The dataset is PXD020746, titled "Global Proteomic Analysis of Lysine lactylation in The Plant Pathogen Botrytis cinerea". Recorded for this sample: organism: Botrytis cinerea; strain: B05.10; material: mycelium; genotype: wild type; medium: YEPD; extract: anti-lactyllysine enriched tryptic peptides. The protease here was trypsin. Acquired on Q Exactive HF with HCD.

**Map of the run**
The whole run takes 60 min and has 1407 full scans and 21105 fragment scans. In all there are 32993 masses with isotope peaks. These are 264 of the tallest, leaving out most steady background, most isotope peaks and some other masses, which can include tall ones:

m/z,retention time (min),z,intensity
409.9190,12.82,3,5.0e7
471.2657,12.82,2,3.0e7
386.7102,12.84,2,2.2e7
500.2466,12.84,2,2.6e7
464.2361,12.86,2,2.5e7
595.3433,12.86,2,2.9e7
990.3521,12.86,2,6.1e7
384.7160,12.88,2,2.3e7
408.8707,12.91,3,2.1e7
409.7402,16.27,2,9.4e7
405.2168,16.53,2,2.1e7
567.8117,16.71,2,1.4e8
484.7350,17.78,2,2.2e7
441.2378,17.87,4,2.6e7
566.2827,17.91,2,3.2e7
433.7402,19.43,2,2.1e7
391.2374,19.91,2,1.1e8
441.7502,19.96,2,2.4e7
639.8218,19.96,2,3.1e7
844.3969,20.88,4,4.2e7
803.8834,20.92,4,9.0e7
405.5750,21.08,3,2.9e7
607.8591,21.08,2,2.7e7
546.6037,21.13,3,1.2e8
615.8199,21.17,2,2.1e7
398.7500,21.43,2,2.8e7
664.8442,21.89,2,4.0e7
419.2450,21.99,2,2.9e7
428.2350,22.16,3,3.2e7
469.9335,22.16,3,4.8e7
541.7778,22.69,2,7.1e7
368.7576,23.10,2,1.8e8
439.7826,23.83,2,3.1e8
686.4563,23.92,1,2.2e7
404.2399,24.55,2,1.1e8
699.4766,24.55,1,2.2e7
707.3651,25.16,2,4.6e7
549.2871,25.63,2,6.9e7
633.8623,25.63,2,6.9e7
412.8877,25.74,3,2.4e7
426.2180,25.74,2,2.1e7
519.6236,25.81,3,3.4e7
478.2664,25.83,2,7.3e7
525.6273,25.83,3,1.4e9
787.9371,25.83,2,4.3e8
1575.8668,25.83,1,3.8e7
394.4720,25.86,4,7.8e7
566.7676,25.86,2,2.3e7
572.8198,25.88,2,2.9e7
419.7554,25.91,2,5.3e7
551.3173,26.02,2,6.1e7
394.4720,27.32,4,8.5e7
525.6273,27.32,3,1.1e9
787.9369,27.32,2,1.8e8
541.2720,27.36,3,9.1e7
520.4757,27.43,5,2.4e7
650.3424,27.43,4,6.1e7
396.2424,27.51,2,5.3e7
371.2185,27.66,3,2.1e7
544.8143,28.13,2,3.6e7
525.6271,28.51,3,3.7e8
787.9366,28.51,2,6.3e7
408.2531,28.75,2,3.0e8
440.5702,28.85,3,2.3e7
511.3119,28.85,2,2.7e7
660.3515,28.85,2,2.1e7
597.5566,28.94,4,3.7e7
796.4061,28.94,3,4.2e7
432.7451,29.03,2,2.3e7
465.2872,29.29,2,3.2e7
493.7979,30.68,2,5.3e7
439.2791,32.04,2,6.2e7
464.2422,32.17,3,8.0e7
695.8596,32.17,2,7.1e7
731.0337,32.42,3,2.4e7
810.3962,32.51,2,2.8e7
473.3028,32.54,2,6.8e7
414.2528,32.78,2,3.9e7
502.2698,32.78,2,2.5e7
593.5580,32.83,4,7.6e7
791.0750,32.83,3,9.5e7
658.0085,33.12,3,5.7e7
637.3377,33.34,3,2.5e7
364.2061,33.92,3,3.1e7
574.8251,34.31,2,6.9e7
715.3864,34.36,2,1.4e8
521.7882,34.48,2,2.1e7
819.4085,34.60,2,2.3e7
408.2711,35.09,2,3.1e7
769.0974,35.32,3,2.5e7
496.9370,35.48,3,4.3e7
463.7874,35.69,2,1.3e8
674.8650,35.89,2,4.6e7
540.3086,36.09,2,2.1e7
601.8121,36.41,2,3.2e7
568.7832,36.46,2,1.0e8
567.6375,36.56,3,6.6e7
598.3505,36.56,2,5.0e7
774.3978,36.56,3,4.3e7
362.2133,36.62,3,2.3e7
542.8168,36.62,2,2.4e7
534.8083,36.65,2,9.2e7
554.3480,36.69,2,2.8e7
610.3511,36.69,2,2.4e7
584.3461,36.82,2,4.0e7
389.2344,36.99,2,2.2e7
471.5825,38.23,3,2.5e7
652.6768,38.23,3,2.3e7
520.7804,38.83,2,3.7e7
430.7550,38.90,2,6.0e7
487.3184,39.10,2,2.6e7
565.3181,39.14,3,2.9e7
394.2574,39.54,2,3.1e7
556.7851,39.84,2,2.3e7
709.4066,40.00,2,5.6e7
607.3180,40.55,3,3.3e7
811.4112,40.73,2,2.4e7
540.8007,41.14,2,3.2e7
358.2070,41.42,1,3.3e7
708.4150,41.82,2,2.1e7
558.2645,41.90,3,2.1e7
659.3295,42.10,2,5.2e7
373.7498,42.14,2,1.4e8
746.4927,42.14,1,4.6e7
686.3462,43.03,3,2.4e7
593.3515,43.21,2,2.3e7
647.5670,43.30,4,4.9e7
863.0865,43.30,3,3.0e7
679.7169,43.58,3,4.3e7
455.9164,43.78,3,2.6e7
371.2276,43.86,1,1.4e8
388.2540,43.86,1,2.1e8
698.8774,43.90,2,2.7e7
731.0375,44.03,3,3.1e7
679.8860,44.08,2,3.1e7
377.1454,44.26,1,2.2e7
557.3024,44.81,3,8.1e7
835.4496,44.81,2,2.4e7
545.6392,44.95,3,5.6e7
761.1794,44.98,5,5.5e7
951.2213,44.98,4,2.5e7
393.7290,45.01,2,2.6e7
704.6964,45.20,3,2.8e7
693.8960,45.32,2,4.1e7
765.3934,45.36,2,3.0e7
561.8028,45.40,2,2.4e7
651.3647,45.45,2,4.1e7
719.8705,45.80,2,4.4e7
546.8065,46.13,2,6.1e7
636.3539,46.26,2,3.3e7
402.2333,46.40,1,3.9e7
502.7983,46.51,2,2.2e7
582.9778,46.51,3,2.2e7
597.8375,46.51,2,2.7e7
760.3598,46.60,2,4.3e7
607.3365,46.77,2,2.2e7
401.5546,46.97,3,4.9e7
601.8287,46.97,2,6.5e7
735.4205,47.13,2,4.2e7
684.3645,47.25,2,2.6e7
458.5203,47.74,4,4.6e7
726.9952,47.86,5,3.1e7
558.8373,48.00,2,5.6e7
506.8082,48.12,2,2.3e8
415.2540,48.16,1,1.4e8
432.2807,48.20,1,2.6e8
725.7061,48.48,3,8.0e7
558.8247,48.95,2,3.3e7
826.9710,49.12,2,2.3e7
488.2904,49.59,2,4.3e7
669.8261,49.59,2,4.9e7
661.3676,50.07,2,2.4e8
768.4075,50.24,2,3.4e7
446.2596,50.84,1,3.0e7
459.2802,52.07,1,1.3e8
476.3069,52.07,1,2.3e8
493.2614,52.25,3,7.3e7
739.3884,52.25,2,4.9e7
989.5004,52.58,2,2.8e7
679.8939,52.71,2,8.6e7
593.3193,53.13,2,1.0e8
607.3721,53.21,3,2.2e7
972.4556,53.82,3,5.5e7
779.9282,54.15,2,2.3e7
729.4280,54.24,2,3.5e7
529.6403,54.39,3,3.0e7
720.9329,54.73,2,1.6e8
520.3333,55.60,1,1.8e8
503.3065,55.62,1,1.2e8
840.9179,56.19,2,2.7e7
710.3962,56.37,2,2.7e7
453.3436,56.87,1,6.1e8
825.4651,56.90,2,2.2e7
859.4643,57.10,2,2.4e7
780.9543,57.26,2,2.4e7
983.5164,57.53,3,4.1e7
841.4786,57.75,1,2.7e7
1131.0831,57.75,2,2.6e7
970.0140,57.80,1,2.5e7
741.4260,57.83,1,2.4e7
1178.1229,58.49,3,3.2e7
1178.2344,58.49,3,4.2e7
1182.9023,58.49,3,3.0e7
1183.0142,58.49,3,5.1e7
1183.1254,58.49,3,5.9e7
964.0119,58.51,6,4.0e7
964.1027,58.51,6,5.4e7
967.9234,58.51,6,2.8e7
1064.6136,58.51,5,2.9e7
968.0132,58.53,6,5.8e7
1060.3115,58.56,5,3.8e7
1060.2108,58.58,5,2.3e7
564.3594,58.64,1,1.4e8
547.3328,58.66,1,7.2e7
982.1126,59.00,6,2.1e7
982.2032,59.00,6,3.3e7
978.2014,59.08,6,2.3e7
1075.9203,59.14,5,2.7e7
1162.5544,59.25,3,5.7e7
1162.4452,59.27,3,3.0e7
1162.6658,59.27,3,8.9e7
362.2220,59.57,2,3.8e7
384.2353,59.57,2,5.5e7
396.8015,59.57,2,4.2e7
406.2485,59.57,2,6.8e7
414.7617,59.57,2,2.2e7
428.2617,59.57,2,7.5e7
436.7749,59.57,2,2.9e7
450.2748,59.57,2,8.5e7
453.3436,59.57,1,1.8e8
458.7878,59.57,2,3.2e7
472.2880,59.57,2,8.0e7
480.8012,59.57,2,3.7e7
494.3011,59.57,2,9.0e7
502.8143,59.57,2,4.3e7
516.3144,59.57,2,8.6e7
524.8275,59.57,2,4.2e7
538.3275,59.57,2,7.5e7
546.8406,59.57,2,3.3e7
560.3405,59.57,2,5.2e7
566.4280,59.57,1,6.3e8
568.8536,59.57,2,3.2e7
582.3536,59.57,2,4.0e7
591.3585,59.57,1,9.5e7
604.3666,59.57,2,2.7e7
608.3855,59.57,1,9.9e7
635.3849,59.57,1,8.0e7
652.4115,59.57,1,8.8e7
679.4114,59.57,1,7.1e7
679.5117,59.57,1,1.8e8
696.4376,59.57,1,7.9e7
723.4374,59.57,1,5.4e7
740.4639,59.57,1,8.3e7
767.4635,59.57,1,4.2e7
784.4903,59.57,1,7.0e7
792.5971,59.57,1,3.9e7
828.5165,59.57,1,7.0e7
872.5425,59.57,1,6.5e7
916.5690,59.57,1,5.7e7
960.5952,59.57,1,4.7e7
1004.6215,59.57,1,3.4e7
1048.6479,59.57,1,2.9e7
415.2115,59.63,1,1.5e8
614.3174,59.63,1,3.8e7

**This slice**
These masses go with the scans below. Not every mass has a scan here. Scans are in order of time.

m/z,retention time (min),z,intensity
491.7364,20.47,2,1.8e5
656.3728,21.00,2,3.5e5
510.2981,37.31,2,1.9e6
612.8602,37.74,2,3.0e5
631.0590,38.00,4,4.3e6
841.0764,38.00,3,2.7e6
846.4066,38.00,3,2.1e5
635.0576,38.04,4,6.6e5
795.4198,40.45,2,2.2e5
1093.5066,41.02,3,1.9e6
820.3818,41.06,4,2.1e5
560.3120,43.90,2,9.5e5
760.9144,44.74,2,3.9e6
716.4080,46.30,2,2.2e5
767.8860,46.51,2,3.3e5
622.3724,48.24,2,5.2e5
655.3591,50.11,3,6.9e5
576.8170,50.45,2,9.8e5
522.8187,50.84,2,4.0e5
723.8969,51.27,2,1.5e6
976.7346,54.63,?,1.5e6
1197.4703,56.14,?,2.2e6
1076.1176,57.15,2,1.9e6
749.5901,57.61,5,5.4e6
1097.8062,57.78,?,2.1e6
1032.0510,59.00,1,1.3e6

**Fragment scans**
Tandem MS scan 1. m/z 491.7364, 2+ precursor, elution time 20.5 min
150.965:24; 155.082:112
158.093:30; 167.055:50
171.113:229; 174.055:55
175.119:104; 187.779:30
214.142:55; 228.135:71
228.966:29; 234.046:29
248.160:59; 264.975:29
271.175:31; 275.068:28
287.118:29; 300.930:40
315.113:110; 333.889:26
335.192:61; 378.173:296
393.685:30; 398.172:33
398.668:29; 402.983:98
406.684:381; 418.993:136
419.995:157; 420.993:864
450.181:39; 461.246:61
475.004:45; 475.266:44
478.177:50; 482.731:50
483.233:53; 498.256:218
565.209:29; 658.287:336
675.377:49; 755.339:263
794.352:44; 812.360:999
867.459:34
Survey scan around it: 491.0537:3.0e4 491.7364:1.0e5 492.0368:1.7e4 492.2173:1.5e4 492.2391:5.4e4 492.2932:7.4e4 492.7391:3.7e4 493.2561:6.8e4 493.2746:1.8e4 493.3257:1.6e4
Peptide: GIGPC(+57.02)YSTK
Posterior probability: 0.95
Marked peaks: [(155.082, "int GP"), (171.113, "b2+"), (228.135, "b3+"), (248.160, "y2+"), (315.113, "int GPC(+57.02)"), (335.192, "y3+"), (378.173, "y6++"), (398.172, "y7-NH3++"), (406.684, "y7++"), (478.177, "int GPC(+57.02)Y"), (482.731, "precursor-H2O++"), (483.233, "precursor-H2O++ 13C"), (498.256, "y4+"), (658.287, "y5+"), (755.339, "y6+"), (794.352, "y7-H2O+"), (812.360, "y7+")]

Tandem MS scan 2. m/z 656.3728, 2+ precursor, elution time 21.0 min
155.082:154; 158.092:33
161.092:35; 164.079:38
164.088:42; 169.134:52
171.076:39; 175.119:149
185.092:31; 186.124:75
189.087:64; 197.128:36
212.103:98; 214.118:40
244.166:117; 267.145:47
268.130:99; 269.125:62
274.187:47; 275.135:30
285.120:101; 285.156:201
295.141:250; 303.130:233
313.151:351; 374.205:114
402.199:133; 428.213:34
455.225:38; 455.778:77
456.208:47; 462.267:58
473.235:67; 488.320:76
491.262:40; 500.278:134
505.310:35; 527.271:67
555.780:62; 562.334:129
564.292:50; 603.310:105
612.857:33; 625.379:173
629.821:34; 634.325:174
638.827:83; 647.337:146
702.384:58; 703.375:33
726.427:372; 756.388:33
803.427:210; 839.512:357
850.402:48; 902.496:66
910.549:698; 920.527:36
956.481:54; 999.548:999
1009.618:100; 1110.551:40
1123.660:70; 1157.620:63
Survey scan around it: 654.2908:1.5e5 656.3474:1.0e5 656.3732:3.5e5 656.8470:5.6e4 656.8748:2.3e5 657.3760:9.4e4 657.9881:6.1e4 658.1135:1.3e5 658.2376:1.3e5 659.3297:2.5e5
Peptide: STNVALTHK(+86.04)VR
Posterior probability: 0.90
Marked peaks: [(158.092, "y1-NH3+"), (161.092, "a2+"), (171.076, "b2-H2O+"), (175.119, "y1+"), (186.124, "int NV-CO"), (189.087, "b2+"), (214.118, "int NV"), (274.187, "y2+"), (275.135, "a3+"), (285.120, "b3-H2O+"), (285.156, "int NVA"), (303.130, "b3+"), (374.205, "a4+"), (402.199, "b4+"), (455.225, "b5-H2O+"), (455.778, "y7++"), (456.208, "b5-NH3+"), (473.235, "b5+"), (488.320, "y3+"), (505.310, "y8++"), (562.334, "y9++"), (612.857, "y10++"), (625.379, "y4+"), (726.427, "y5+"), (839.512, "y6+"), (910.549, "y7+"), (1009.618, "y8+"), (1123.660, "y9+")]

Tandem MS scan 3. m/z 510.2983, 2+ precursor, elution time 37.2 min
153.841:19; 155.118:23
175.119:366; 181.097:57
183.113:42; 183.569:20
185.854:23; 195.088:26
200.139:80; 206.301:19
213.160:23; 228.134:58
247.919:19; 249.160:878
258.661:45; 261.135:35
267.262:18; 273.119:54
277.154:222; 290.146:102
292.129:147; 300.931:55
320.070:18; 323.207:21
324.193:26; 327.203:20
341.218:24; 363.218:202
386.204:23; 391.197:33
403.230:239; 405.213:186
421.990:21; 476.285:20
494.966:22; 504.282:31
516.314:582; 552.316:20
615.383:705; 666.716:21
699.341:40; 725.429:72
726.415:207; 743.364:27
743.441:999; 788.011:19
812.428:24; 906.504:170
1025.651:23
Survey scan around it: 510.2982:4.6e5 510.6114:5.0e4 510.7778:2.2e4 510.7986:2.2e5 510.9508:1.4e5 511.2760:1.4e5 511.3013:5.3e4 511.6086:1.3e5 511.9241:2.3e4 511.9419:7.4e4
Peptide: LYQVIIDR
Posterior probability: 0.99
Marked peaks: [(175.119, "y1+"), (200.139, "int QV-CO"), (213.160, "int VI"), (228.134, "int QV"), (249.160, "a2+"), (258.661, "y4++"), (273.119, "y2-NH3+"), (277.154, "b2+"), (290.146, "y2+"), (292.129, "int YQ"), (341.218, "int QVI"), (363.218, "y6-H2O++"), (386.204, "y3-NH3+"), (391.197, "int YQV"), (403.230, "y3+"), (405.213, "b3+"), (476.285, "a4+"), (504.282, "b4+"), (516.314, "y4+"), (615.383, "y5+"), (725.429, "y6-H2O+"), (726.415, "y6-NH3+"), (743.441, "y6+"), (906.504, "y7+")]

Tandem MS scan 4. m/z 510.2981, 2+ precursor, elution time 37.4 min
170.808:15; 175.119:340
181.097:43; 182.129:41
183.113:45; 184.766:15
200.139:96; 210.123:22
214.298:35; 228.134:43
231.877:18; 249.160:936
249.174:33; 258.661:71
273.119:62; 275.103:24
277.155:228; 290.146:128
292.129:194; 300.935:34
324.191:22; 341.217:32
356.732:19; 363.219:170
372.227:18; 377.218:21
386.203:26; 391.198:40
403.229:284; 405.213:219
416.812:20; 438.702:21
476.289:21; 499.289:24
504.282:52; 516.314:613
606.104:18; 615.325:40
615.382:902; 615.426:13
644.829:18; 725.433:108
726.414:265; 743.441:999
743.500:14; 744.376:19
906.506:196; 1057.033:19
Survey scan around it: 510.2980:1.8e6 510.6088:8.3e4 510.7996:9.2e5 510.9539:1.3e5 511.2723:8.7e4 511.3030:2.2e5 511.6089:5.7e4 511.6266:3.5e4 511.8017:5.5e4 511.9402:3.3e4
Same precursor as scan 3 and at about the same time. The peaks in common include scan 3's y1+, y2+, y3+, y4+, y4++, y5+, y6+ and y7+.
Peptide: LYQVIIDR
Posterior probability: 0.99
Marked peaks: [(175.119, "y1+"), (200.139, "int QV-CO"), (228.134, "int QV"), (249.160, "a2+"), (258.661, "y4++"), (273.119, "y2-NH3+"), (277.155, "b2+"), (290.146, "y2+"), (292.129, "int YQ"), (341.217, "int QVI"), (363.219, "y6-H2O++"), (372.227, "y6++"), (377.218, "a3+"), (386.203, "y3-NH3+"), (391.198, "int YQV"), (403.229, "y3+"), (405.213, "b3+"), (476.289, "a4+"), (499.289, "y4-NH3+"), (504.282, "b4+"), (516.314, "y4+"), (615.382, "y5+"), (725.433, "y6-H2O+"), (726.414, "y6-NH3+"), (743.441, "y6+"), (906.506, "y7+")]

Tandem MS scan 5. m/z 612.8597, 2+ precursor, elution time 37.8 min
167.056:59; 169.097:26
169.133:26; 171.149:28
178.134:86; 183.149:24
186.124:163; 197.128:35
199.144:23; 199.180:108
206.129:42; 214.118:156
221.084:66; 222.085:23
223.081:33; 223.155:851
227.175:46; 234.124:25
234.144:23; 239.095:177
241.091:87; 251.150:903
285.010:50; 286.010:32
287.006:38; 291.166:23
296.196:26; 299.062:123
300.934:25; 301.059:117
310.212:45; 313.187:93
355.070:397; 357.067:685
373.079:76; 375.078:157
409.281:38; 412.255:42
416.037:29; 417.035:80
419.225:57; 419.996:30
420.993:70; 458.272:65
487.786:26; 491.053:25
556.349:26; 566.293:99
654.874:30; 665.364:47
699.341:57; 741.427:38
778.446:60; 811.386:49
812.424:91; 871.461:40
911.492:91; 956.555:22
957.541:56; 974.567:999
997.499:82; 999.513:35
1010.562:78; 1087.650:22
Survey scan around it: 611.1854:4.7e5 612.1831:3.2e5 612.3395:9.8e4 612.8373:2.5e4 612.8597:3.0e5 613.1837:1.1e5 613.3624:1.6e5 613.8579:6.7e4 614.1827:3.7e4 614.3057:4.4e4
Peptide: HLPVLVFNASK
Posterior probability: 0.99
Marked peaks: [(169.133, "int PV-CO"), (197.128, "int PV"), (223.155, "a2+"), (234.144, "y2+"), (251.150, "b2+"), (310.212, "int LPV"), (409.281, "int PVLV"), (419.225, "y4+"), (487.786, "y9++"), (556.349, "int PVLVF"), (566.293, "y5+"), (665.364, "y6+"), (778.446, "y7+"), (956.555, "y9-H2O+"), (957.541, "y9-NH3+"), (974.567, "y9+"), (1087.650, "y10+")]

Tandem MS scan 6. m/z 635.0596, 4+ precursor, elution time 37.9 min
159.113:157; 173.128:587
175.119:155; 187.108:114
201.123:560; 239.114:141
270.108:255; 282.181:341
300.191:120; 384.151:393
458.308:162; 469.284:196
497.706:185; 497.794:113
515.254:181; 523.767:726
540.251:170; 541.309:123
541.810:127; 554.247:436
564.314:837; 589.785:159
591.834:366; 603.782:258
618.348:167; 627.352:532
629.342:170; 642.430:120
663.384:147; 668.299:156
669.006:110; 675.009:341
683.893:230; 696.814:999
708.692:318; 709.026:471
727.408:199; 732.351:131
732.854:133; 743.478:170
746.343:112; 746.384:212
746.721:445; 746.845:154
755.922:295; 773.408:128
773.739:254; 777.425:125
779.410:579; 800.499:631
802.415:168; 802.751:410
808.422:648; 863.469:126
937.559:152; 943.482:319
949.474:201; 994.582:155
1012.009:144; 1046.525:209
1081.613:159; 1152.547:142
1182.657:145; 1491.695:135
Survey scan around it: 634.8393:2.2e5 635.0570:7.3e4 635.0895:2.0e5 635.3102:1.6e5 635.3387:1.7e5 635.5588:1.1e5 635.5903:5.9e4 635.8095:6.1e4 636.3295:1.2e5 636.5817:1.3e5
Peptide: SVEM(+15.99)HHEQLVEGVPGDNVGFNVK
Posterior probability: 0.98
Marked peaks: [(159.113, "a2+"), (187.108, "b2+"), (270.108, "int PGD"), (384.151, "int PGDN"), (497.706, "b8++"), (515.254, "y10-NH3++"), (523.767, "y10++"), (554.247, "b9++"), (564.314, "y5+"), (603.782, "b10++"), (663.384, "y6+"), (668.299, "b11++"), (696.814, "b12++"), (746.343, "b13++"), (746.845, "b13++ 13C"), (777.425, "y7+"), (949.474, "y9+"), (1046.525, "y10+"), (1491.695, "b13+")]
Probable second peptide in the scan: LSVLTHC(+57.02)NTGSLATSGHGTALGIIR (4+, m/z 634.84): y1+ 175.119, b2+ 201.123, b3+ 300.191, y4+ 458.308, y6+ 642.430, y7+ 743.478, y8+ 800.499, y9+ 937.559, y10+ 994.582, y11+ 1081.613, y12+ 1182.657

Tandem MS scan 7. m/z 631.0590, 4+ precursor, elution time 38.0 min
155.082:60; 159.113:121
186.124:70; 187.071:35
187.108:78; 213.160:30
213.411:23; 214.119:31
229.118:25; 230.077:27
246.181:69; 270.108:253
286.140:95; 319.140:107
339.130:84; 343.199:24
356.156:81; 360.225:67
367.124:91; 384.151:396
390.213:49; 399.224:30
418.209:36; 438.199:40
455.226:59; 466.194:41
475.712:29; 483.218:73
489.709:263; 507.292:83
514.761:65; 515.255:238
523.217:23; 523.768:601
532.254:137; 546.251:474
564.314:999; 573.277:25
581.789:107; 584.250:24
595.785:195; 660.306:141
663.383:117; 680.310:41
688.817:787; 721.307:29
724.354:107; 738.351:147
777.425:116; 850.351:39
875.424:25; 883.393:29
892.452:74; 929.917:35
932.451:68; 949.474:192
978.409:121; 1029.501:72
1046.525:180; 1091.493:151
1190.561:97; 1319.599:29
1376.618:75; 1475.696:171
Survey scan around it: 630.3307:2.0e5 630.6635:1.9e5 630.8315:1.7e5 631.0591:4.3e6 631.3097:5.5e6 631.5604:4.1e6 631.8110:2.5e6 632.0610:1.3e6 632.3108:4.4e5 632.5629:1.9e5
Against scan 6, the neutral mass is about 16.00 Da lighter. Recurring here: scan 6's b2+, y5+, y6+, y7+, y9+, y10+ and y10++. Shifted by that mass, divided by the ion's charge: that scan's b8++ to 489.709, b9++ to 546.251, b10++ to 595.785, b11++ to 660.306, b12++ to 688.817.
Peptide: SVEMHHEQLVEGVPGDNVGFNVK
Posterior probability: 0.99
Marked peaks: [(155.082, "int PG"), (159.113, "a2+"), (186.124, "int NV-CO"), (187.071, "int EG"), (187.108, "b2+"), (213.160, "int LV"), (214.119, "int NV"), (229.118, "int VE"), (230.077, "int DN"), (246.181, "y2+"), (270.108, "int PGD"), (286.140, "int VEG"), (319.140, "int GFN"), (343.199, "y3-NH3+"), (360.225, "y3+"), (384.151, "int PGDN"), (399.224, "int LVEG"), (418.209, "int NVGF"), (483.218, "int PGDNV"), (489.709, "b8++"), (507.292, "y4+"), (514.761, "y10-H2O++"), (515.255, "y10-NH3++"), (523.768, "y10++"), (546.251, "b9++"), (564.314, "y5+"), (584.250, "b5+"), (595.785, "b10++"), (660.306, "b11++"), (663.383, "y6+"), (680.310, "b12-NH3++"), (688.817, "b12++"), (721.307, "b6+"), (738.351, "b13++"), (777.425, "y7+"), (850.351, "b7+"), (875.424, "y8-NH3+"), (892.452, "y8+"), (929.917, "b17++"), (932.451, "y9-NH3+"), (949.474, "y9+"), (978.409, "b8+"), (1029.501, "y10-NH3+"), (1046.525, "y10+"), (1091.493, "b9+"), (1190.561, "b10+"), (1319.599, "b11+"), (1376.618, "b12+"), (1475.696, "b13+")]

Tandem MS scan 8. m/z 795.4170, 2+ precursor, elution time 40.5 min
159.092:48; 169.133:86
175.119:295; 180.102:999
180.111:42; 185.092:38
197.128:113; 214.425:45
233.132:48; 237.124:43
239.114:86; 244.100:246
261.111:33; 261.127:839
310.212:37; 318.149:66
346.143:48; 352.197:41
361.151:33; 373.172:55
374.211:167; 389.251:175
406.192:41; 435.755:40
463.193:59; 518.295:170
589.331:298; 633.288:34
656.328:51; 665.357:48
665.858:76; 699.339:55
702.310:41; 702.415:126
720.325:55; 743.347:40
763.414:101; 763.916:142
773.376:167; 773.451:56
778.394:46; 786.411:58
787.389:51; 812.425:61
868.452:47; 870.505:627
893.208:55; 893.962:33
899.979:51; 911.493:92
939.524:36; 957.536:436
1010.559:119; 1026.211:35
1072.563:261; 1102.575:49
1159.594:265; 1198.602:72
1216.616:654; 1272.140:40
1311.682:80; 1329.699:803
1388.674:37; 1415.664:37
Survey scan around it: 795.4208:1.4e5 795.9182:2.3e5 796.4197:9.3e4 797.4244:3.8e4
Peptide: LM(+15.99)LGSDSPALAEK(+86.04)R
Posterior probability: 0.90
Marked peaks: [(175.119, "y1+"), (185.092, "int SP"), (197.128, "b2-CH4SO+"), (233.132, "a2+"), (261.127, "b2+"), (310.212, "b3-CH4SO+"), (318.149, "int M(+15.99)LG"), (373.172, "int LGSD"), (374.211, "b3+"), (389.251, "y2+"), (435.755, "y7++"), (518.295, "y3+"), (589.331, "y4+"), (633.288, "b6+"), (656.328, "b7-CH4SO+"), (665.357, "y12++"), (665.858, "y12++ 13C"), (702.310, "b7-H2O+"), (702.415, "y5+"), (720.325, "b7+"), (763.414, "precursor-CH4SO++"), (763.916, "precursor-CH4SO++ 13C"), (773.451, "y6+"), (786.411, "precursor-H2O++"), (870.505, "y7+"), (939.524, "y8-H2O+"), (957.536, "y8+"), (1072.563, "y9+"), (1159.594, "y10+"), (1198.602, "y11-H2O+"), (1216.616, "y11+"), (1311.682, "y12-H2O+"), (1329.699, "y12+")]

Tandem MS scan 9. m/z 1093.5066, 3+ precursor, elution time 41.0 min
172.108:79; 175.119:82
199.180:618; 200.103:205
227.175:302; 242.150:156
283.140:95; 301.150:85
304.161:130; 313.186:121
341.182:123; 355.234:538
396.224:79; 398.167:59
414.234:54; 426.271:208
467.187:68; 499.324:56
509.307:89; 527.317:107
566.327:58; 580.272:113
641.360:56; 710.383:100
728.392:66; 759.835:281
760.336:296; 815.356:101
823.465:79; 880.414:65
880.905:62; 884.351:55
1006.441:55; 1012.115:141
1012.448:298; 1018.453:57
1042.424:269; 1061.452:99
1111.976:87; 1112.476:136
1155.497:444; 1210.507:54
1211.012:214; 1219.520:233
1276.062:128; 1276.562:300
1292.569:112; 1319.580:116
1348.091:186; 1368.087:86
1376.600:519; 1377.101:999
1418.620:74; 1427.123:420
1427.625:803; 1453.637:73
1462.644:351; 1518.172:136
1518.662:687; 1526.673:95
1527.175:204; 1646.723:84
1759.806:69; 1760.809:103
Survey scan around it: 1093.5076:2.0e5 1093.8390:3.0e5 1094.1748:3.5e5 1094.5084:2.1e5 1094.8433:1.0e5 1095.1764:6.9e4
Peptide: IIQATGGSIQSTC(+57.02)SDIQPEHLGTC(+57.02)GSFEER
Posterior probability: 0.99
Marked peaks: [(172.108, "int QA-CO"), (175.119, "y1+"), (199.180, "a2+"), (200.103, "int QA"), (227.175, "b2+"), (242.150, "int IQ"), (283.140, "int QAT-H2O"), (301.150, "int QAT"), (304.161, "y2+"), (313.186, "int IQA"), (355.234, "b3+"), (414.234, "int IQAT"), (426.271, "b4+"), (499.324, "a5+"), (509.307, "b5-H2O+"), (527.317, "b5+"), (566.327, "b6-H2O+"), (580.272, "y4+"), (641.360, "b7+"), (710.383, "b8-H2O+"), (728.392, "b8+"), (759.835, "y13++"), (760.336, "y13++ 13C"), (815.356, "y14-NH3++"), (823.465, "b9-H2O+"), (880.414, "y15++"), (884.351, "y7+"), (1042.424, "y9+"), (1061.452, "y18++"), (1111.976, "y19++"), (1112.476, "y19++ 13C"), (1210.507, "y21-H2O++"), (1211.012, "y21-NH3++"), (1219.520, "y21++"), (1276.062, "y22++"), (1276.562, "y22++ 13C"), (1292.569, "y11+"), (1319.580, "y23++"), (1348.091, "y24++"), (1368.087, "y25-NH3++"), (1376.600, "y25++"), (1377.101, "y25++ 13C"), (1418.620, "y26-NH3++"), (1427.123, "y26++"), (1427.625, "y26++ 13C"), (1453.637, "y27-H2O++"), (1462.644, "y27++"), (1518.662, "y13+"), (1526.673, "y28++"), (1527.175, "y28++ 13C"), (1646.723, "y14+"), (1759.806, "y15+"), (1760.809, "y15+ 13C")]

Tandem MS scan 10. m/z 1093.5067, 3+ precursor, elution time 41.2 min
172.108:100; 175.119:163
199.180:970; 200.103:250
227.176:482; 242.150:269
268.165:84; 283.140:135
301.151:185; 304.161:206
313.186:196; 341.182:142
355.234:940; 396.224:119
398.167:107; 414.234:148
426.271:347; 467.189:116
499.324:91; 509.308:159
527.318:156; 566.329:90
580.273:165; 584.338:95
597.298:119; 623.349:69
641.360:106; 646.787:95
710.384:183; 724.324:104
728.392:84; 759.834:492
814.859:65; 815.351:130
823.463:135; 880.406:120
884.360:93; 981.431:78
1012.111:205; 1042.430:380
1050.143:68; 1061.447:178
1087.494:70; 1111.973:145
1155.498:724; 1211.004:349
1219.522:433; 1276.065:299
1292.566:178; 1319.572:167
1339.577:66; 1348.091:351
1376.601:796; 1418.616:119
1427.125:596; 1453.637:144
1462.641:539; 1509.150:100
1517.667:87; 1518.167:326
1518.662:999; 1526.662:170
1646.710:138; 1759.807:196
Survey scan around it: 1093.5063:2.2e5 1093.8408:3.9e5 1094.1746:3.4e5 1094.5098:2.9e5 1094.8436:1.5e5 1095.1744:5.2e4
The same precursor as scan 9 and at about the same time. Shared peaks include scan 9's y21++, y22++, y23++, y24++, y25++, y26++, y27++ and y28++.
Peptide: IIQATGGSIQSTC(+57.02)SDIQPEHLGTC(+57.02)GSFEER
Posterior probability: 0.99
Marked peaks: [(172.108, "int QA-CO"), (175.119, "y1+"), (199.180, "a2+"), (200.103, "int QA"), (227.176, "b2+"), (242.150, "int IQ"), (283.140, "int QAT-H2O"), (301.151, "int QAT"), (304.161, "y2+"), (313.186, "int IQA"), (355.234, "b3+"), (414.234, "int IQAT"), (426.271, "b4+"), (499.324, "a5+"), (509.308, "b5-H2O+"), (527.318, "b5+"), (566.329, "b6-H2O+"), (580.273, "y4+"), (584.338, "b6+"), (623.349, "b7-H2O+"), (641.360, "b7+"), (646.787, "y11++"), (710.384, "b8-H2O+"), (724.324, "y6+"), (728.392, "b8+"), (759.834, "y13++"), (814.859, "y14-H2O++"), (815.351, "y14-NH3++"), (823.463, "b9-H2O+"), (880.406, "y15++"), (884.360, "y7+"), (981.431, "y17++"), (1042.430, "y9+"), (1061.447, "y18++"), (1087.494, "precursor-H2O+++"), (1111.973, "y19++"), (1155.498, "y10+"), (1211.004, "y21-NH3++"), (1219.522, "y21++"), (1276.065, "y22++"), (1292.566, "y11+"), (1319.572, "y23++"), (1339.577, "y24-NH3++"), (1348.091, "y24++"), (1376.601, "y25++"), (1418.616, "y26-NH3++"), (1427.125, "y26++"), (1453.637, "y27-H2O++"), (1462.641, "y27++"), (1517.667, "y28-H2O++"), (1518.167, "y28-NH3++"), (1518.662, "y13+"), (1526.662, "y28++"), (1646.710, "y14+"), (1759.807, "y15+")]

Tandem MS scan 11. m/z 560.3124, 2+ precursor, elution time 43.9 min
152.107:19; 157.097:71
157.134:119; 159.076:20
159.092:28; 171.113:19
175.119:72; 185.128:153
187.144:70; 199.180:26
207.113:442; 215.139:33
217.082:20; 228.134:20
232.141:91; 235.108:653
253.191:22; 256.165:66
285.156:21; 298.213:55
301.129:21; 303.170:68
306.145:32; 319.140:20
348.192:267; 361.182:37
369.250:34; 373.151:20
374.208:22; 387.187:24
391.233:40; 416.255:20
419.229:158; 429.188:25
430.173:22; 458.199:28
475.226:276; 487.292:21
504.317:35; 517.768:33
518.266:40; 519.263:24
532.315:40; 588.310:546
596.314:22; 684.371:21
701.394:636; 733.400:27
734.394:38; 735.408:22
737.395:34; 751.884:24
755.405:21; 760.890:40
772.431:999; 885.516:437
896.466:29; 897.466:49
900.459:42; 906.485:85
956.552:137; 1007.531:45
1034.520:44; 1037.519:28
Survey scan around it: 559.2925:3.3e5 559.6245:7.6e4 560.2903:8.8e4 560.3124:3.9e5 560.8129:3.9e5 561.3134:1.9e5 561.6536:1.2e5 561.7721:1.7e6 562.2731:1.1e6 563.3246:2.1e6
Peptide: YAIALLNEGR
Posterior probability: 0.99
Marked peaks: [(157.134, "int AI-CO"), (175.119, "y1+"), (185.128, "int AI"), (207.113, "a2+"), (228.134, "int LN"), (232.141, "y2+"), (235.108, "b2+"), (256.165, "int AIA"), (298.213, "int IAL"), (348.192, "b3+"), (361.182, "y3+"), (369.250, "int AIAL"), (391.233, "a4+"), (419.229, "b4+"), (458.199, "y4-NH3+"), (475.226, "y4+"), (504.317, "a5+"), (532.315, "b5+"), (588.310, "y5+"), (684.371, "y6-NH3+"), (701.394, "y6+"), (755.405, "y7-NH3+"), (772.431, "y7+"), (885.516, "y8+"), (956.552, "y9+")]

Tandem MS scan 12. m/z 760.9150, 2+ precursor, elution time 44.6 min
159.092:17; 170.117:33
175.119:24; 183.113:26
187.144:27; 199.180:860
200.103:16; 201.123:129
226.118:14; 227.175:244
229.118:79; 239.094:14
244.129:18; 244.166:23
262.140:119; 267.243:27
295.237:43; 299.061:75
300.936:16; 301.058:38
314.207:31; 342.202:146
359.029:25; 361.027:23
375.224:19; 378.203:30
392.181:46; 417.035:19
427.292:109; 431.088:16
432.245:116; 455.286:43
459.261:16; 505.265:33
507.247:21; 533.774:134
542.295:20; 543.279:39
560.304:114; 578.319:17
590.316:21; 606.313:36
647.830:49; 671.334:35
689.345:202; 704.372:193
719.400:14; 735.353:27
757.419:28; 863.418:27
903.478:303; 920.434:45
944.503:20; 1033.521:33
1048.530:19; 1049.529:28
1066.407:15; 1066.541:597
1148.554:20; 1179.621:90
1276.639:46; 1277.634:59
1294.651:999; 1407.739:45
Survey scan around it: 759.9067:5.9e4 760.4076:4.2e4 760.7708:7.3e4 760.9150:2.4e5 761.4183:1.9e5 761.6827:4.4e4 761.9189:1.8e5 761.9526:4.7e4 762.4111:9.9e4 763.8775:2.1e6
Peptide: IIDLYK(+86.04)EQGIDK
Posterior probability: 0.90
Marked peaks: [(199.180, "a2+"), (201.123, "int ID-CO"), (227.175, "b2+"), (229.118, "int ID"), (244.129, "y2-H2O+"), (262.140, "y2+"), (314.207, "a3+"), (342.202, "b3+"), (375.224, "y3+"), (378.203, "int YK(+86.04)"), (392.181, "int DLY"), (427.292, "a4+"), (432.245, "y4+"), (455.286, "b4+"), (505.265, "int IDLY"), (507.247, "int YK(+86.04)E"), (533.774, "y8++"), (542.295, "y5-H2O+"), (543.279, "y5-NH3+"), (560.304, "y5+"), (590.316, "y9++"), (606.313, "int DLYK(+86.04)"), (647.830, "y10++"), (671.334, "y6-H2O+"), (689.345, "y6+"), (704.372, "y11++"), (903.478, "y7+"), (944.503, "b7-NH3+"), (1048.530, "y8-H2O+"), (1066.541, "y8+"), (1179.621, "y9+"), (1276.639, "y10-H2O+"), (1277.634, "y10-NH3+"), (1294.651, "y10+"), (1407.739, "y11+")]

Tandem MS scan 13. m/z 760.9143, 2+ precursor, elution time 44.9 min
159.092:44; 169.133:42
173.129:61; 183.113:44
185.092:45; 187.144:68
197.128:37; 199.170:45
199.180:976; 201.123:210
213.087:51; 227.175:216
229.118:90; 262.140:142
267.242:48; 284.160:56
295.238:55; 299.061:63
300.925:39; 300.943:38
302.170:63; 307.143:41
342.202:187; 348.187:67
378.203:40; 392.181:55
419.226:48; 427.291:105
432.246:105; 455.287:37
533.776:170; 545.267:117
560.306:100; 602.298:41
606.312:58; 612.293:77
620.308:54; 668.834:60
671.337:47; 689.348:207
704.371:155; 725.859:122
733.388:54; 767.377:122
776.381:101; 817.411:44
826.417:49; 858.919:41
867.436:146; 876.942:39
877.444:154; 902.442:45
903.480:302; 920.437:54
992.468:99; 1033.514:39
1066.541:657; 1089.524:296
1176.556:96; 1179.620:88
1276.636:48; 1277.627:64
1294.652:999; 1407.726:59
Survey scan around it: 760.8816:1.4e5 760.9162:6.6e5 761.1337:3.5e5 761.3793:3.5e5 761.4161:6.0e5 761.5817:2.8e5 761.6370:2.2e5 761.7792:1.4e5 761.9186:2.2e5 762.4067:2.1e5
Same precursor as scan 12 and at about the same time. The peaks in common include scan 12's y6+, y7+, y8+, y8++, y9+, y10+, y11+ and y11++.
Peptide: IIDLYK(+86.04)EQGIDK
Posterior probability: 0.90
Marked peaks: [(199.180, "a2+"), (201.123, "int ID-CO"), (227.175, "b2+"), (229.118, "int ID"), (262.140, "y2+"), (342.202, "b3+"), (378.203, "int YK(+86.04)"), (392.181, "int DLY"), (427.291, "a4+"), (432.246, "y4+"), (455.287, "b4+"), (533.776, "y8++"), (560.306, "y5+"), (606.312, "int DLYK(+86.04)"), (671.337, "y6-H2O+"), (689.348, "y6+"), (704.371, "y11++"), (903.480, "y7+"), (1066.541, "y8+"), (1179.620, "y9+"), (1276.636, "y10-H2O+"), (1277.627, "y10-NH3+"), (1294.652, "y10+"), (1407.726, "y11+")]

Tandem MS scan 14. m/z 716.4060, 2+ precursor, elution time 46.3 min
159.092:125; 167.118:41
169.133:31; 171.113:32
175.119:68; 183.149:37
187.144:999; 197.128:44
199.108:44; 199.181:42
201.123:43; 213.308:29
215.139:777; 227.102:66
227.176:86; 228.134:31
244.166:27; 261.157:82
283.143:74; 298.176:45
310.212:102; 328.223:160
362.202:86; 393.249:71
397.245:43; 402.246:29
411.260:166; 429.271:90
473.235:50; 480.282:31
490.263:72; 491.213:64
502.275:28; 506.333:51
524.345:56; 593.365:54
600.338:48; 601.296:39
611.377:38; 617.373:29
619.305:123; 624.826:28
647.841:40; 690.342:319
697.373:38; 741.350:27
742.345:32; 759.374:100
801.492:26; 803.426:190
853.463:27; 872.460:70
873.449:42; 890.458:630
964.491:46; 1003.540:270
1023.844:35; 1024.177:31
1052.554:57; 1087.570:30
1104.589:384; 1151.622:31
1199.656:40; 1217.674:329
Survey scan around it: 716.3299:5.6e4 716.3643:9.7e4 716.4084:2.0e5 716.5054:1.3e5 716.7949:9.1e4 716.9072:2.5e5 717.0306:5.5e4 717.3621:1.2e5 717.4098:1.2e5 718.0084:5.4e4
Peptide: TILTLSLAEQTNK
Posterior probability: 0.99
Marked peaks: [(187.144, "a2+"), (197.128, "b2-H2O+"), (199.181, "int IL-CO"), (201.123, "int LS"), (215.139, "b2+"), (227.176, "int IL"), (261.157, "y2+"), (310.212, "b3-H2O+"), (328.223, "b3+"), (362.202, "y3+"), (411.260, "b4-H2O+"), (429.271, "b4+"), (473.235, "y4-NH3+"), (490.263, "y4+"), (502.275, "y9++"), (524.345, "b5-H2O+"), (600.338, "y11-H2O++"), (601.296, "y5-H2O+"), (611.377, "b6-H2O+"), (619.305, "y5+"), (690.342, "y6+"), (803.426, "y7+"), (890.458, "y8+"), (1003.540, "y9+"), (1087.570, "y10-NH3+"), (1104.589, "y10+"), (1199.656, "y11-H2O+"), (1217.674, "y11+")]

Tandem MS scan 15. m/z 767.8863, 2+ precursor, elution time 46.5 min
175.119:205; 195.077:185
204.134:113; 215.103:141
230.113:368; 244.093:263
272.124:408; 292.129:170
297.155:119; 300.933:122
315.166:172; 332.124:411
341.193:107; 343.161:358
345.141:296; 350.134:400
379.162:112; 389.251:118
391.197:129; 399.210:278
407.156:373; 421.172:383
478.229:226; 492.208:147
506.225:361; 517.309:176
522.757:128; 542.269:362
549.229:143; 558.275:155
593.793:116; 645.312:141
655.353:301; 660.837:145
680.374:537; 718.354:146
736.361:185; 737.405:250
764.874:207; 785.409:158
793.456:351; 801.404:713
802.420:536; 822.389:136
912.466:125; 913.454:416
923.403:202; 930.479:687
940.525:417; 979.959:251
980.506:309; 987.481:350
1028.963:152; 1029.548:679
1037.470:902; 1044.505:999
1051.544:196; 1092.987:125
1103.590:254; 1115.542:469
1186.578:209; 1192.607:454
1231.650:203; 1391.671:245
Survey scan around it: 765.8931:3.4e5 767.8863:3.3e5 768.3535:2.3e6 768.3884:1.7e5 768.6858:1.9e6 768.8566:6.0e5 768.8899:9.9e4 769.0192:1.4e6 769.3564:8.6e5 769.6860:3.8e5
Peptide: VDGAYVQFLSNHGK
Posterior probability: 0.99
Marked peaks: [(204.134, "y2+"), (215.103, "b2+"), (244.093, "int DGA"), (272.124, "b3+"), (292.129, "int GAY"), (315.166, "a4+"), (341.193, "y3+"), (343.161, "b4+"), (391.197, "int YVQ"), (407.156, "int DGAY"), (478.229, "a5+"), (506.225, "b5+"), (542.269, "y5+"), (655.353, "y6+"), (660.837, "y12++"), (718.354, "y13++"), (802.420, "y7+"), (912.466, "y8-H2O+"), (913.454, "y8-NH3+"), (930.479, "y8+"), (1029.548, "y9+"), (1192.607, "y10+")]

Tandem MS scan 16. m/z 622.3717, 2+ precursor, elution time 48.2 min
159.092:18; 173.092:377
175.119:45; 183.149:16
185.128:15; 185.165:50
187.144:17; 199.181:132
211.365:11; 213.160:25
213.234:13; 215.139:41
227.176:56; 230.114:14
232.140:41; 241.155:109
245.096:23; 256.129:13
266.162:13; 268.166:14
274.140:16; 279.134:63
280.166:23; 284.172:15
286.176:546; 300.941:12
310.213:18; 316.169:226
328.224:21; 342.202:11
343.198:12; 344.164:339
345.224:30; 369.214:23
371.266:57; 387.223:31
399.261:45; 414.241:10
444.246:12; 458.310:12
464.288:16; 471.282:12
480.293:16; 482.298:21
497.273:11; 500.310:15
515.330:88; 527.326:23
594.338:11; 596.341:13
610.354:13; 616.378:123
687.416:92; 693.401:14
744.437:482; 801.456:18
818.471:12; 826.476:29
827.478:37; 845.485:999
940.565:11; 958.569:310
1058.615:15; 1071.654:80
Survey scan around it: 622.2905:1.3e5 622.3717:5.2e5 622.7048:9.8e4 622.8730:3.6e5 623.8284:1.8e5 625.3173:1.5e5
Peptide: TALITGATGLLGR
Posterior probability: 0.99
Marked peaks: [(173.092, "b2+"), (175.119, "y1+"), (185.128, "int AL"), (187.144, "int IT-CO"), (199.181, "int LI-CO"), (215.139, "int IT"), (227.176, "int LI"), (230.114, "int TGA"), (232.140, "y2+"), (268.166, "b3-H2O+"), (286.176, "b3+"), (310.213, "int LIT-H2O"), (328.224, "int LIT"), (343.198, "int ITGA"), (345.224, "y3+"), (371.266, "a4+"), (399.261, "b4+"), (414.241, "y9-H2O++"), (458.310, "y4+"), (482.298, "b5-H2O+"), (500.310, "b5+"), (515.330, "y5+"), (527.326, "y11-H2O++"), (610.354, "b7-H2O+"), (616.378, "y6+"), (687.416, "y7+"), (744.437, "y8+"), (827.478, "y9-H2O+"), (845.485, "y9+"), (940.565, "y10-H2O+"), (958.569, "y10+"), (1071.654, "y11+")]

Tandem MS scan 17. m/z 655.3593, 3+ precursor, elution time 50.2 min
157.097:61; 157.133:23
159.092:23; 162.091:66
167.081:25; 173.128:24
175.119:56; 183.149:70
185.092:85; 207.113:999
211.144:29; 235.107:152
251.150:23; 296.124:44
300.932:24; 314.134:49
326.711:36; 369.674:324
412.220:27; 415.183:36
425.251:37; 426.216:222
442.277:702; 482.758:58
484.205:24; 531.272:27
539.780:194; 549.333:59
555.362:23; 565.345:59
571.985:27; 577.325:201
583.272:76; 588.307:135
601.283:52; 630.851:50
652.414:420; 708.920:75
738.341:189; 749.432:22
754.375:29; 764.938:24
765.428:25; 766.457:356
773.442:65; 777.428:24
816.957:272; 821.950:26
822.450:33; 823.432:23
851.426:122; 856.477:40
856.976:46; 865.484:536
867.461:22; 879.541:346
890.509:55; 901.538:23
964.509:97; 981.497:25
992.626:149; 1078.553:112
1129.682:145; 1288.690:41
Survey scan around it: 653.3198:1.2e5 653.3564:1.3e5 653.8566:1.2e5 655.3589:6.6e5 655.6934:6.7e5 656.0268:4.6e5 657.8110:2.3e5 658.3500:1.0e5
Peptide: SFPSETSVHIINPIPLGR
Posterior probability: 0.99
Marked peaks: [(157.097, "int PS-CO"), (167.081, "int PS-H2O"), (175.119, "y1+"), (183.149, "int PI-CO"), (185.092, "int PS"), (207.113, "a2+"), (211.144, "int PI"), (235.107, "b2+"), (251.150, "int HI"), (296.124, "int PSE-H2O"), (314.134, "int PSE"), (326.711, "y6++"), (415.183, "int PSET"), (425.251, "y4-NH3+"), (442.277, "y4+"), (555.362, "y5+"), (565.345, "y10++"), (577.325, "y16+++"), (601.283, "int PSETSV"), (652.414, "y6+"), (708.920, "y13++"), (749.432, "y7-NH3+"), (766.457, "y7+"), (773.442, "y14++"), (816.957, "y15++"), (856.477, "y16-H2O++"), (856.976, "y16-NH3++"), (865.484, "y16++"), (879.541, "y8+"), (992.626, "y9+"), (1129.682, "y10+")]

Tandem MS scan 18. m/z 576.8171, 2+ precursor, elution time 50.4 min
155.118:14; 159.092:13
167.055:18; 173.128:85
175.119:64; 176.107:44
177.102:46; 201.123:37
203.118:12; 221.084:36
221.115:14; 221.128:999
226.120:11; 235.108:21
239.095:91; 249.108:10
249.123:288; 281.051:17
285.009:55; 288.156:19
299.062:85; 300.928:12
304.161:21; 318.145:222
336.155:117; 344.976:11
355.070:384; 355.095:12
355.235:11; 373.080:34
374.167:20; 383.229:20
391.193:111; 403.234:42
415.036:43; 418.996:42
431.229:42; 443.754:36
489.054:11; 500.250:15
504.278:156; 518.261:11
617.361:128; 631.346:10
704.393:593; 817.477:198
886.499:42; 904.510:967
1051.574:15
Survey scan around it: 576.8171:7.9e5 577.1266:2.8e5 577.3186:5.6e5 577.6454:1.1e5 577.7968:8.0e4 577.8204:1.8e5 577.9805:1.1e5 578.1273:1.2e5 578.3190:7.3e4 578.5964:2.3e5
Peptide: TFSISLLSER
Posterior probability: 0.99
Marked peaks: [(173.128, "int SI-CO"), (175.119, "y1+"), (201.123, "int SI"), (221.128, "a2+"), (235.108, "int FS"), (249.123, "b2+"), (288.156, "int SIS"), (304.161, "y2+"), (318.145, "b3-H2O+"), (336.155, "b3+"), (374.167, "y3-NH3+"), (391.193, "y3+"), (431.229, "b4-H2O+"), (443.754, "y8-H2O++"), (504.278, "y4+"), (518.261, "b5-H2O+"), (617.361, "y5+"), (631.346, "b6-H2O+"), (704.393, "y6+"), (817.477, "y7+"), (886.499, "y8-H2O+"), (904.510, "y8+"), (1051.574, "y9+")]

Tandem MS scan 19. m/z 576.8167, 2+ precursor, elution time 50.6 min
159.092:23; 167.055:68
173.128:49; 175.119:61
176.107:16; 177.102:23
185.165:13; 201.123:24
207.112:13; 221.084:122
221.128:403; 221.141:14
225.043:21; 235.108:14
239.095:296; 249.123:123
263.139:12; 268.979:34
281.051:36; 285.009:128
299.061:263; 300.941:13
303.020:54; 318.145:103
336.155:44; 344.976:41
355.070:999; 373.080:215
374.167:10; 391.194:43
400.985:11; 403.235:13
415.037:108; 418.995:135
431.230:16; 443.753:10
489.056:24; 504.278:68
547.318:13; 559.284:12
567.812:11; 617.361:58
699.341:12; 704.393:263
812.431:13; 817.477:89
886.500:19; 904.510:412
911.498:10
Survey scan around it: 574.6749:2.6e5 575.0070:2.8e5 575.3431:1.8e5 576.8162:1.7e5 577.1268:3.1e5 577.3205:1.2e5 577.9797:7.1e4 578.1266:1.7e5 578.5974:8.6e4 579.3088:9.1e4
Same precursor as scan 18 and at about the same time. Recurring here: scan 18's b3+, y1+, y3+, y4+, y5+, y6+, y7+ and y8+.
Peptide: TFSISLLSER
Posterior probability: 0.99
Marked peaks: [(175.119, "y1+"), (221.128, "a2+"), (249.123, "b2+"), (318.145, "b3-H2O+"), (336.155, "b3+"), (374.167, "y3-NH3+"), (391.194, "y3+"), (431.230, "b4-H2O+"), (443.753, "y8-H2O++"), (504.278, "y4+"), (567.812, "precursor-H2O++"), (617.361, "y5+"), (704.393, "y6+"), (817.477, "y7+"), (886.500, "y8-H2O+"), (904.510, "y8+")]

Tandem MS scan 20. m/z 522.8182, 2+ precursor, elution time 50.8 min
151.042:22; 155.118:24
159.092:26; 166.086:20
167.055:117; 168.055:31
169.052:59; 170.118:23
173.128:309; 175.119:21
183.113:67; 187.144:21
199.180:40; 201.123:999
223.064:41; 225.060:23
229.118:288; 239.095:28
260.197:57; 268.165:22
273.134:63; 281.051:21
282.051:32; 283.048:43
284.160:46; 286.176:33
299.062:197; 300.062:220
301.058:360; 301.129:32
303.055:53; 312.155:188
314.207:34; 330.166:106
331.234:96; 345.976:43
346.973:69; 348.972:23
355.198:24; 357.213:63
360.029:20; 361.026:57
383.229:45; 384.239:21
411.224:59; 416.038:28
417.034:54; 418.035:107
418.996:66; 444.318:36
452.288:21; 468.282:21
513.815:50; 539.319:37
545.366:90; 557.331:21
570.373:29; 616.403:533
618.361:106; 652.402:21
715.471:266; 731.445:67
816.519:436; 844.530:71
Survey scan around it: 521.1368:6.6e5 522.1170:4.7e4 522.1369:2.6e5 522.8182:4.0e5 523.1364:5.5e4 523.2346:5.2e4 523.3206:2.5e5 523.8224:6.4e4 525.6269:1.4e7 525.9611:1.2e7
Peptide: DLTVATIALK
Posterior probability: 0.98
Marked peaks: [(201.123, "a2+"), (229.118, "b2+"), (260.197, "y2+"), (268.165, "int ATI-H2O"), (286.176, "int ATI"), (312.155, "b3-H2O+"), (314.207, "y3-NH3+"), (330.166, "b3+"), (331.234, "y3+"), (357.213, "int ATIA"), (411.224, "b4-H2O+"), (444.318, "y4+"), (513.815, "precursor-H2O++"), (545.366, "y5+"), (616.403, "y6+"), (715.471, "y7+"), (816.519, "y8+")]

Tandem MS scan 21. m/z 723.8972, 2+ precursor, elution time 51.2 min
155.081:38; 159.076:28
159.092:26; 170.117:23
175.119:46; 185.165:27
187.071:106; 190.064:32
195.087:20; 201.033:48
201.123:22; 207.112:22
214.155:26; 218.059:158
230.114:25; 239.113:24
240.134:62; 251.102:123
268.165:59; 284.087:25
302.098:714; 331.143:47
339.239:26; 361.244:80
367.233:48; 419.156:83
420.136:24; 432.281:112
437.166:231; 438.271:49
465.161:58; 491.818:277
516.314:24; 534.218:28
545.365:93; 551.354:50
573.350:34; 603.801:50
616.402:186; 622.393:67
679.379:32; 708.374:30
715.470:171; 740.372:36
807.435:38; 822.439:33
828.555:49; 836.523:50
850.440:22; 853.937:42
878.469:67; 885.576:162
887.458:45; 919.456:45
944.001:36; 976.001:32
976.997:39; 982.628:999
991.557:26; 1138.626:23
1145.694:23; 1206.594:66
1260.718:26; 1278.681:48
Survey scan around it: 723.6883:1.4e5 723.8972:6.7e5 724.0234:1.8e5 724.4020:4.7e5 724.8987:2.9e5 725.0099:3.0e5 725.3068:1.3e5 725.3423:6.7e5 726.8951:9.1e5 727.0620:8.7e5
Peptide: ADDYPGLVALAK(+86.04)K
Posterior probability: 0.60
Competing matches: ADDYPGLVALAKK(+86.04) (confidence 0.30)
The peaks do not settle the modification site.
Marked peaks, assuming the first: [(155.081, "int PG"), (159.076, "a2+"), (187.071, "b2+"), (268.165, "int PGL"), (284.087, "b3-H2O+"), (302.098, "b3+"), (361.244, "y2+"), (367.233, "int PGLV"), (432.281, "y3+"), (437.166, "a4+"), (438.271, "int PGLVA"), (465.161, "b4+"), (491.818, "y9++"), (545.365, "y4+"), (551.354, "int PGLVAL"), (573.350, "y10++"), (616.402, "y5+"), (715.470, "y6+"), (828.555, "y7+"), (885.576, "y8+"), (982.628, "y9+"), (1145.694, "y10+"), (1260.718, "y11+")]

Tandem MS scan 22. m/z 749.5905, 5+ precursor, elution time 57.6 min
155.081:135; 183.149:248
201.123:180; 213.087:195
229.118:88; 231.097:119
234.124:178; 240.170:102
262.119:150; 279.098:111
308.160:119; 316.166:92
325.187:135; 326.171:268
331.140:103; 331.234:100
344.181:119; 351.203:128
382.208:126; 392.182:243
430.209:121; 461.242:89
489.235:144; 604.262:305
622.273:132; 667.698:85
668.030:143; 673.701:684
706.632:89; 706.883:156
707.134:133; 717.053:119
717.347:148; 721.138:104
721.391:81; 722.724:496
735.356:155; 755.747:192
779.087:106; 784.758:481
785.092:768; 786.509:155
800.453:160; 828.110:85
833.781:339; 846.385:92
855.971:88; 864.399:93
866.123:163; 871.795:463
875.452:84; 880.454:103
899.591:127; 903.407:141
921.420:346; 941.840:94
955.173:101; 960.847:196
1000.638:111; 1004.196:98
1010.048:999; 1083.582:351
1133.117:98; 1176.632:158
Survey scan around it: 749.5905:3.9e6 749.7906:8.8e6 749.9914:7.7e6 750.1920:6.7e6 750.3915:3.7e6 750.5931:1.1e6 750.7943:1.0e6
Peptide: ETLYDLEGPINFSVFPGHQGGPHNHTITALAVALK
Posterior probability: 0.99
Marked peaks: [(155.081, "int GP"), (201.123, "int DL-CO"), (213.087, "b2-H2O+"), (229.118, "int DL"), (231.097, "b2+"), (234.124, "int NF-CO"), (262.119, "int NF"), (279.098, "int YD"), (325.187, "int PIN"), (326.171, "b3-H2O+"), (331.234, "y3+"), (344.181, "b3+"), (382.208, "int GPIN"), (392.182, "int LYD"), (489.235, "b4-H2O+"), (604.262, "b5-H2O+"), (622.273, "b5+"), (673.701, "y20+++"), (717.347, "b6-H2O+"), (722.724, "y21+++"), (735.356, "b6+"), (755.747, "y22+++"), (784.758, "y23+++"), (785.092, "y23+++ 13C"), (786.509, "y8+"), (800.453, "y16++"), (833.781, "y24+++"), (846.385, "b7-H2O+"), (855.971, "y17-NH3++"), (864.399, "b7+"), (871.795, "y25+++"), (899.591, "y9+"), (903.407, "b8-H2O+"), (921.420, "b8+"), (941.840, "y27+++"), (960.847, "y28+++"), (1000.638, "y10+"), (1010.048, "y20++"), (1083.582, "y21++"), (1133.117, "y22++"), (1176.632, "y23++")]

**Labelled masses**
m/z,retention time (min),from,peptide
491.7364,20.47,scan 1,GIGPC(+57.02)YSTK
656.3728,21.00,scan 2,STNVALTHK(+86.04)VR
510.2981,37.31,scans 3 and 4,LYQVIIDR
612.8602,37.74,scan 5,HLPVLVFNASK
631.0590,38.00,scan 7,SVEMHHEQLVEGVPGDNVGFNVK
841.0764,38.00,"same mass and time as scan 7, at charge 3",SVEMHHEQLVEGVPGDNVGFNVK
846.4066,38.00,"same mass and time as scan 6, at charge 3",SVEM(+15.99)HHEQLVEGVPGDNVGFNVK
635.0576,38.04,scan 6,SVEM(+15.99)HHEQLVEGVPGDNVGFNVK
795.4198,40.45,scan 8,LM(+15.99)LGSDSPALAEK(+86.04)R
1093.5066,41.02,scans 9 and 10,IIQATGGSIQSTC(+57.02)SDIQPEHLGTC(+57.02)GSFEER
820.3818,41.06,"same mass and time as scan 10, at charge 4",IIQATGGSIQSTC(+57.02)SDIQPEHLGTC(+57.02)GSFEER
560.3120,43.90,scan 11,YAIALLNEGR
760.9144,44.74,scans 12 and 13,IIDLYK(+86.04)EQGIDK
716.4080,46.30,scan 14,TILTLSLAEQTNK
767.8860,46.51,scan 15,VDGAYVQFLSNHGK
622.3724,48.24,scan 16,TALITGATGLLGR
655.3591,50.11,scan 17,SFPSETSVHIINPIPLGR
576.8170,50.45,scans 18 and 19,TFSISLLSER
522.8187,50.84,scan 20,DLTVATIALK
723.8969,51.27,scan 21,ADDYPGLVALAK(+86.04)K (site uncertain)
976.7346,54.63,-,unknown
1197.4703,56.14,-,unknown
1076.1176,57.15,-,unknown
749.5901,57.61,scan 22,ETLYDLEGPINFSVFPGHQGGPHNHTITALAVALK
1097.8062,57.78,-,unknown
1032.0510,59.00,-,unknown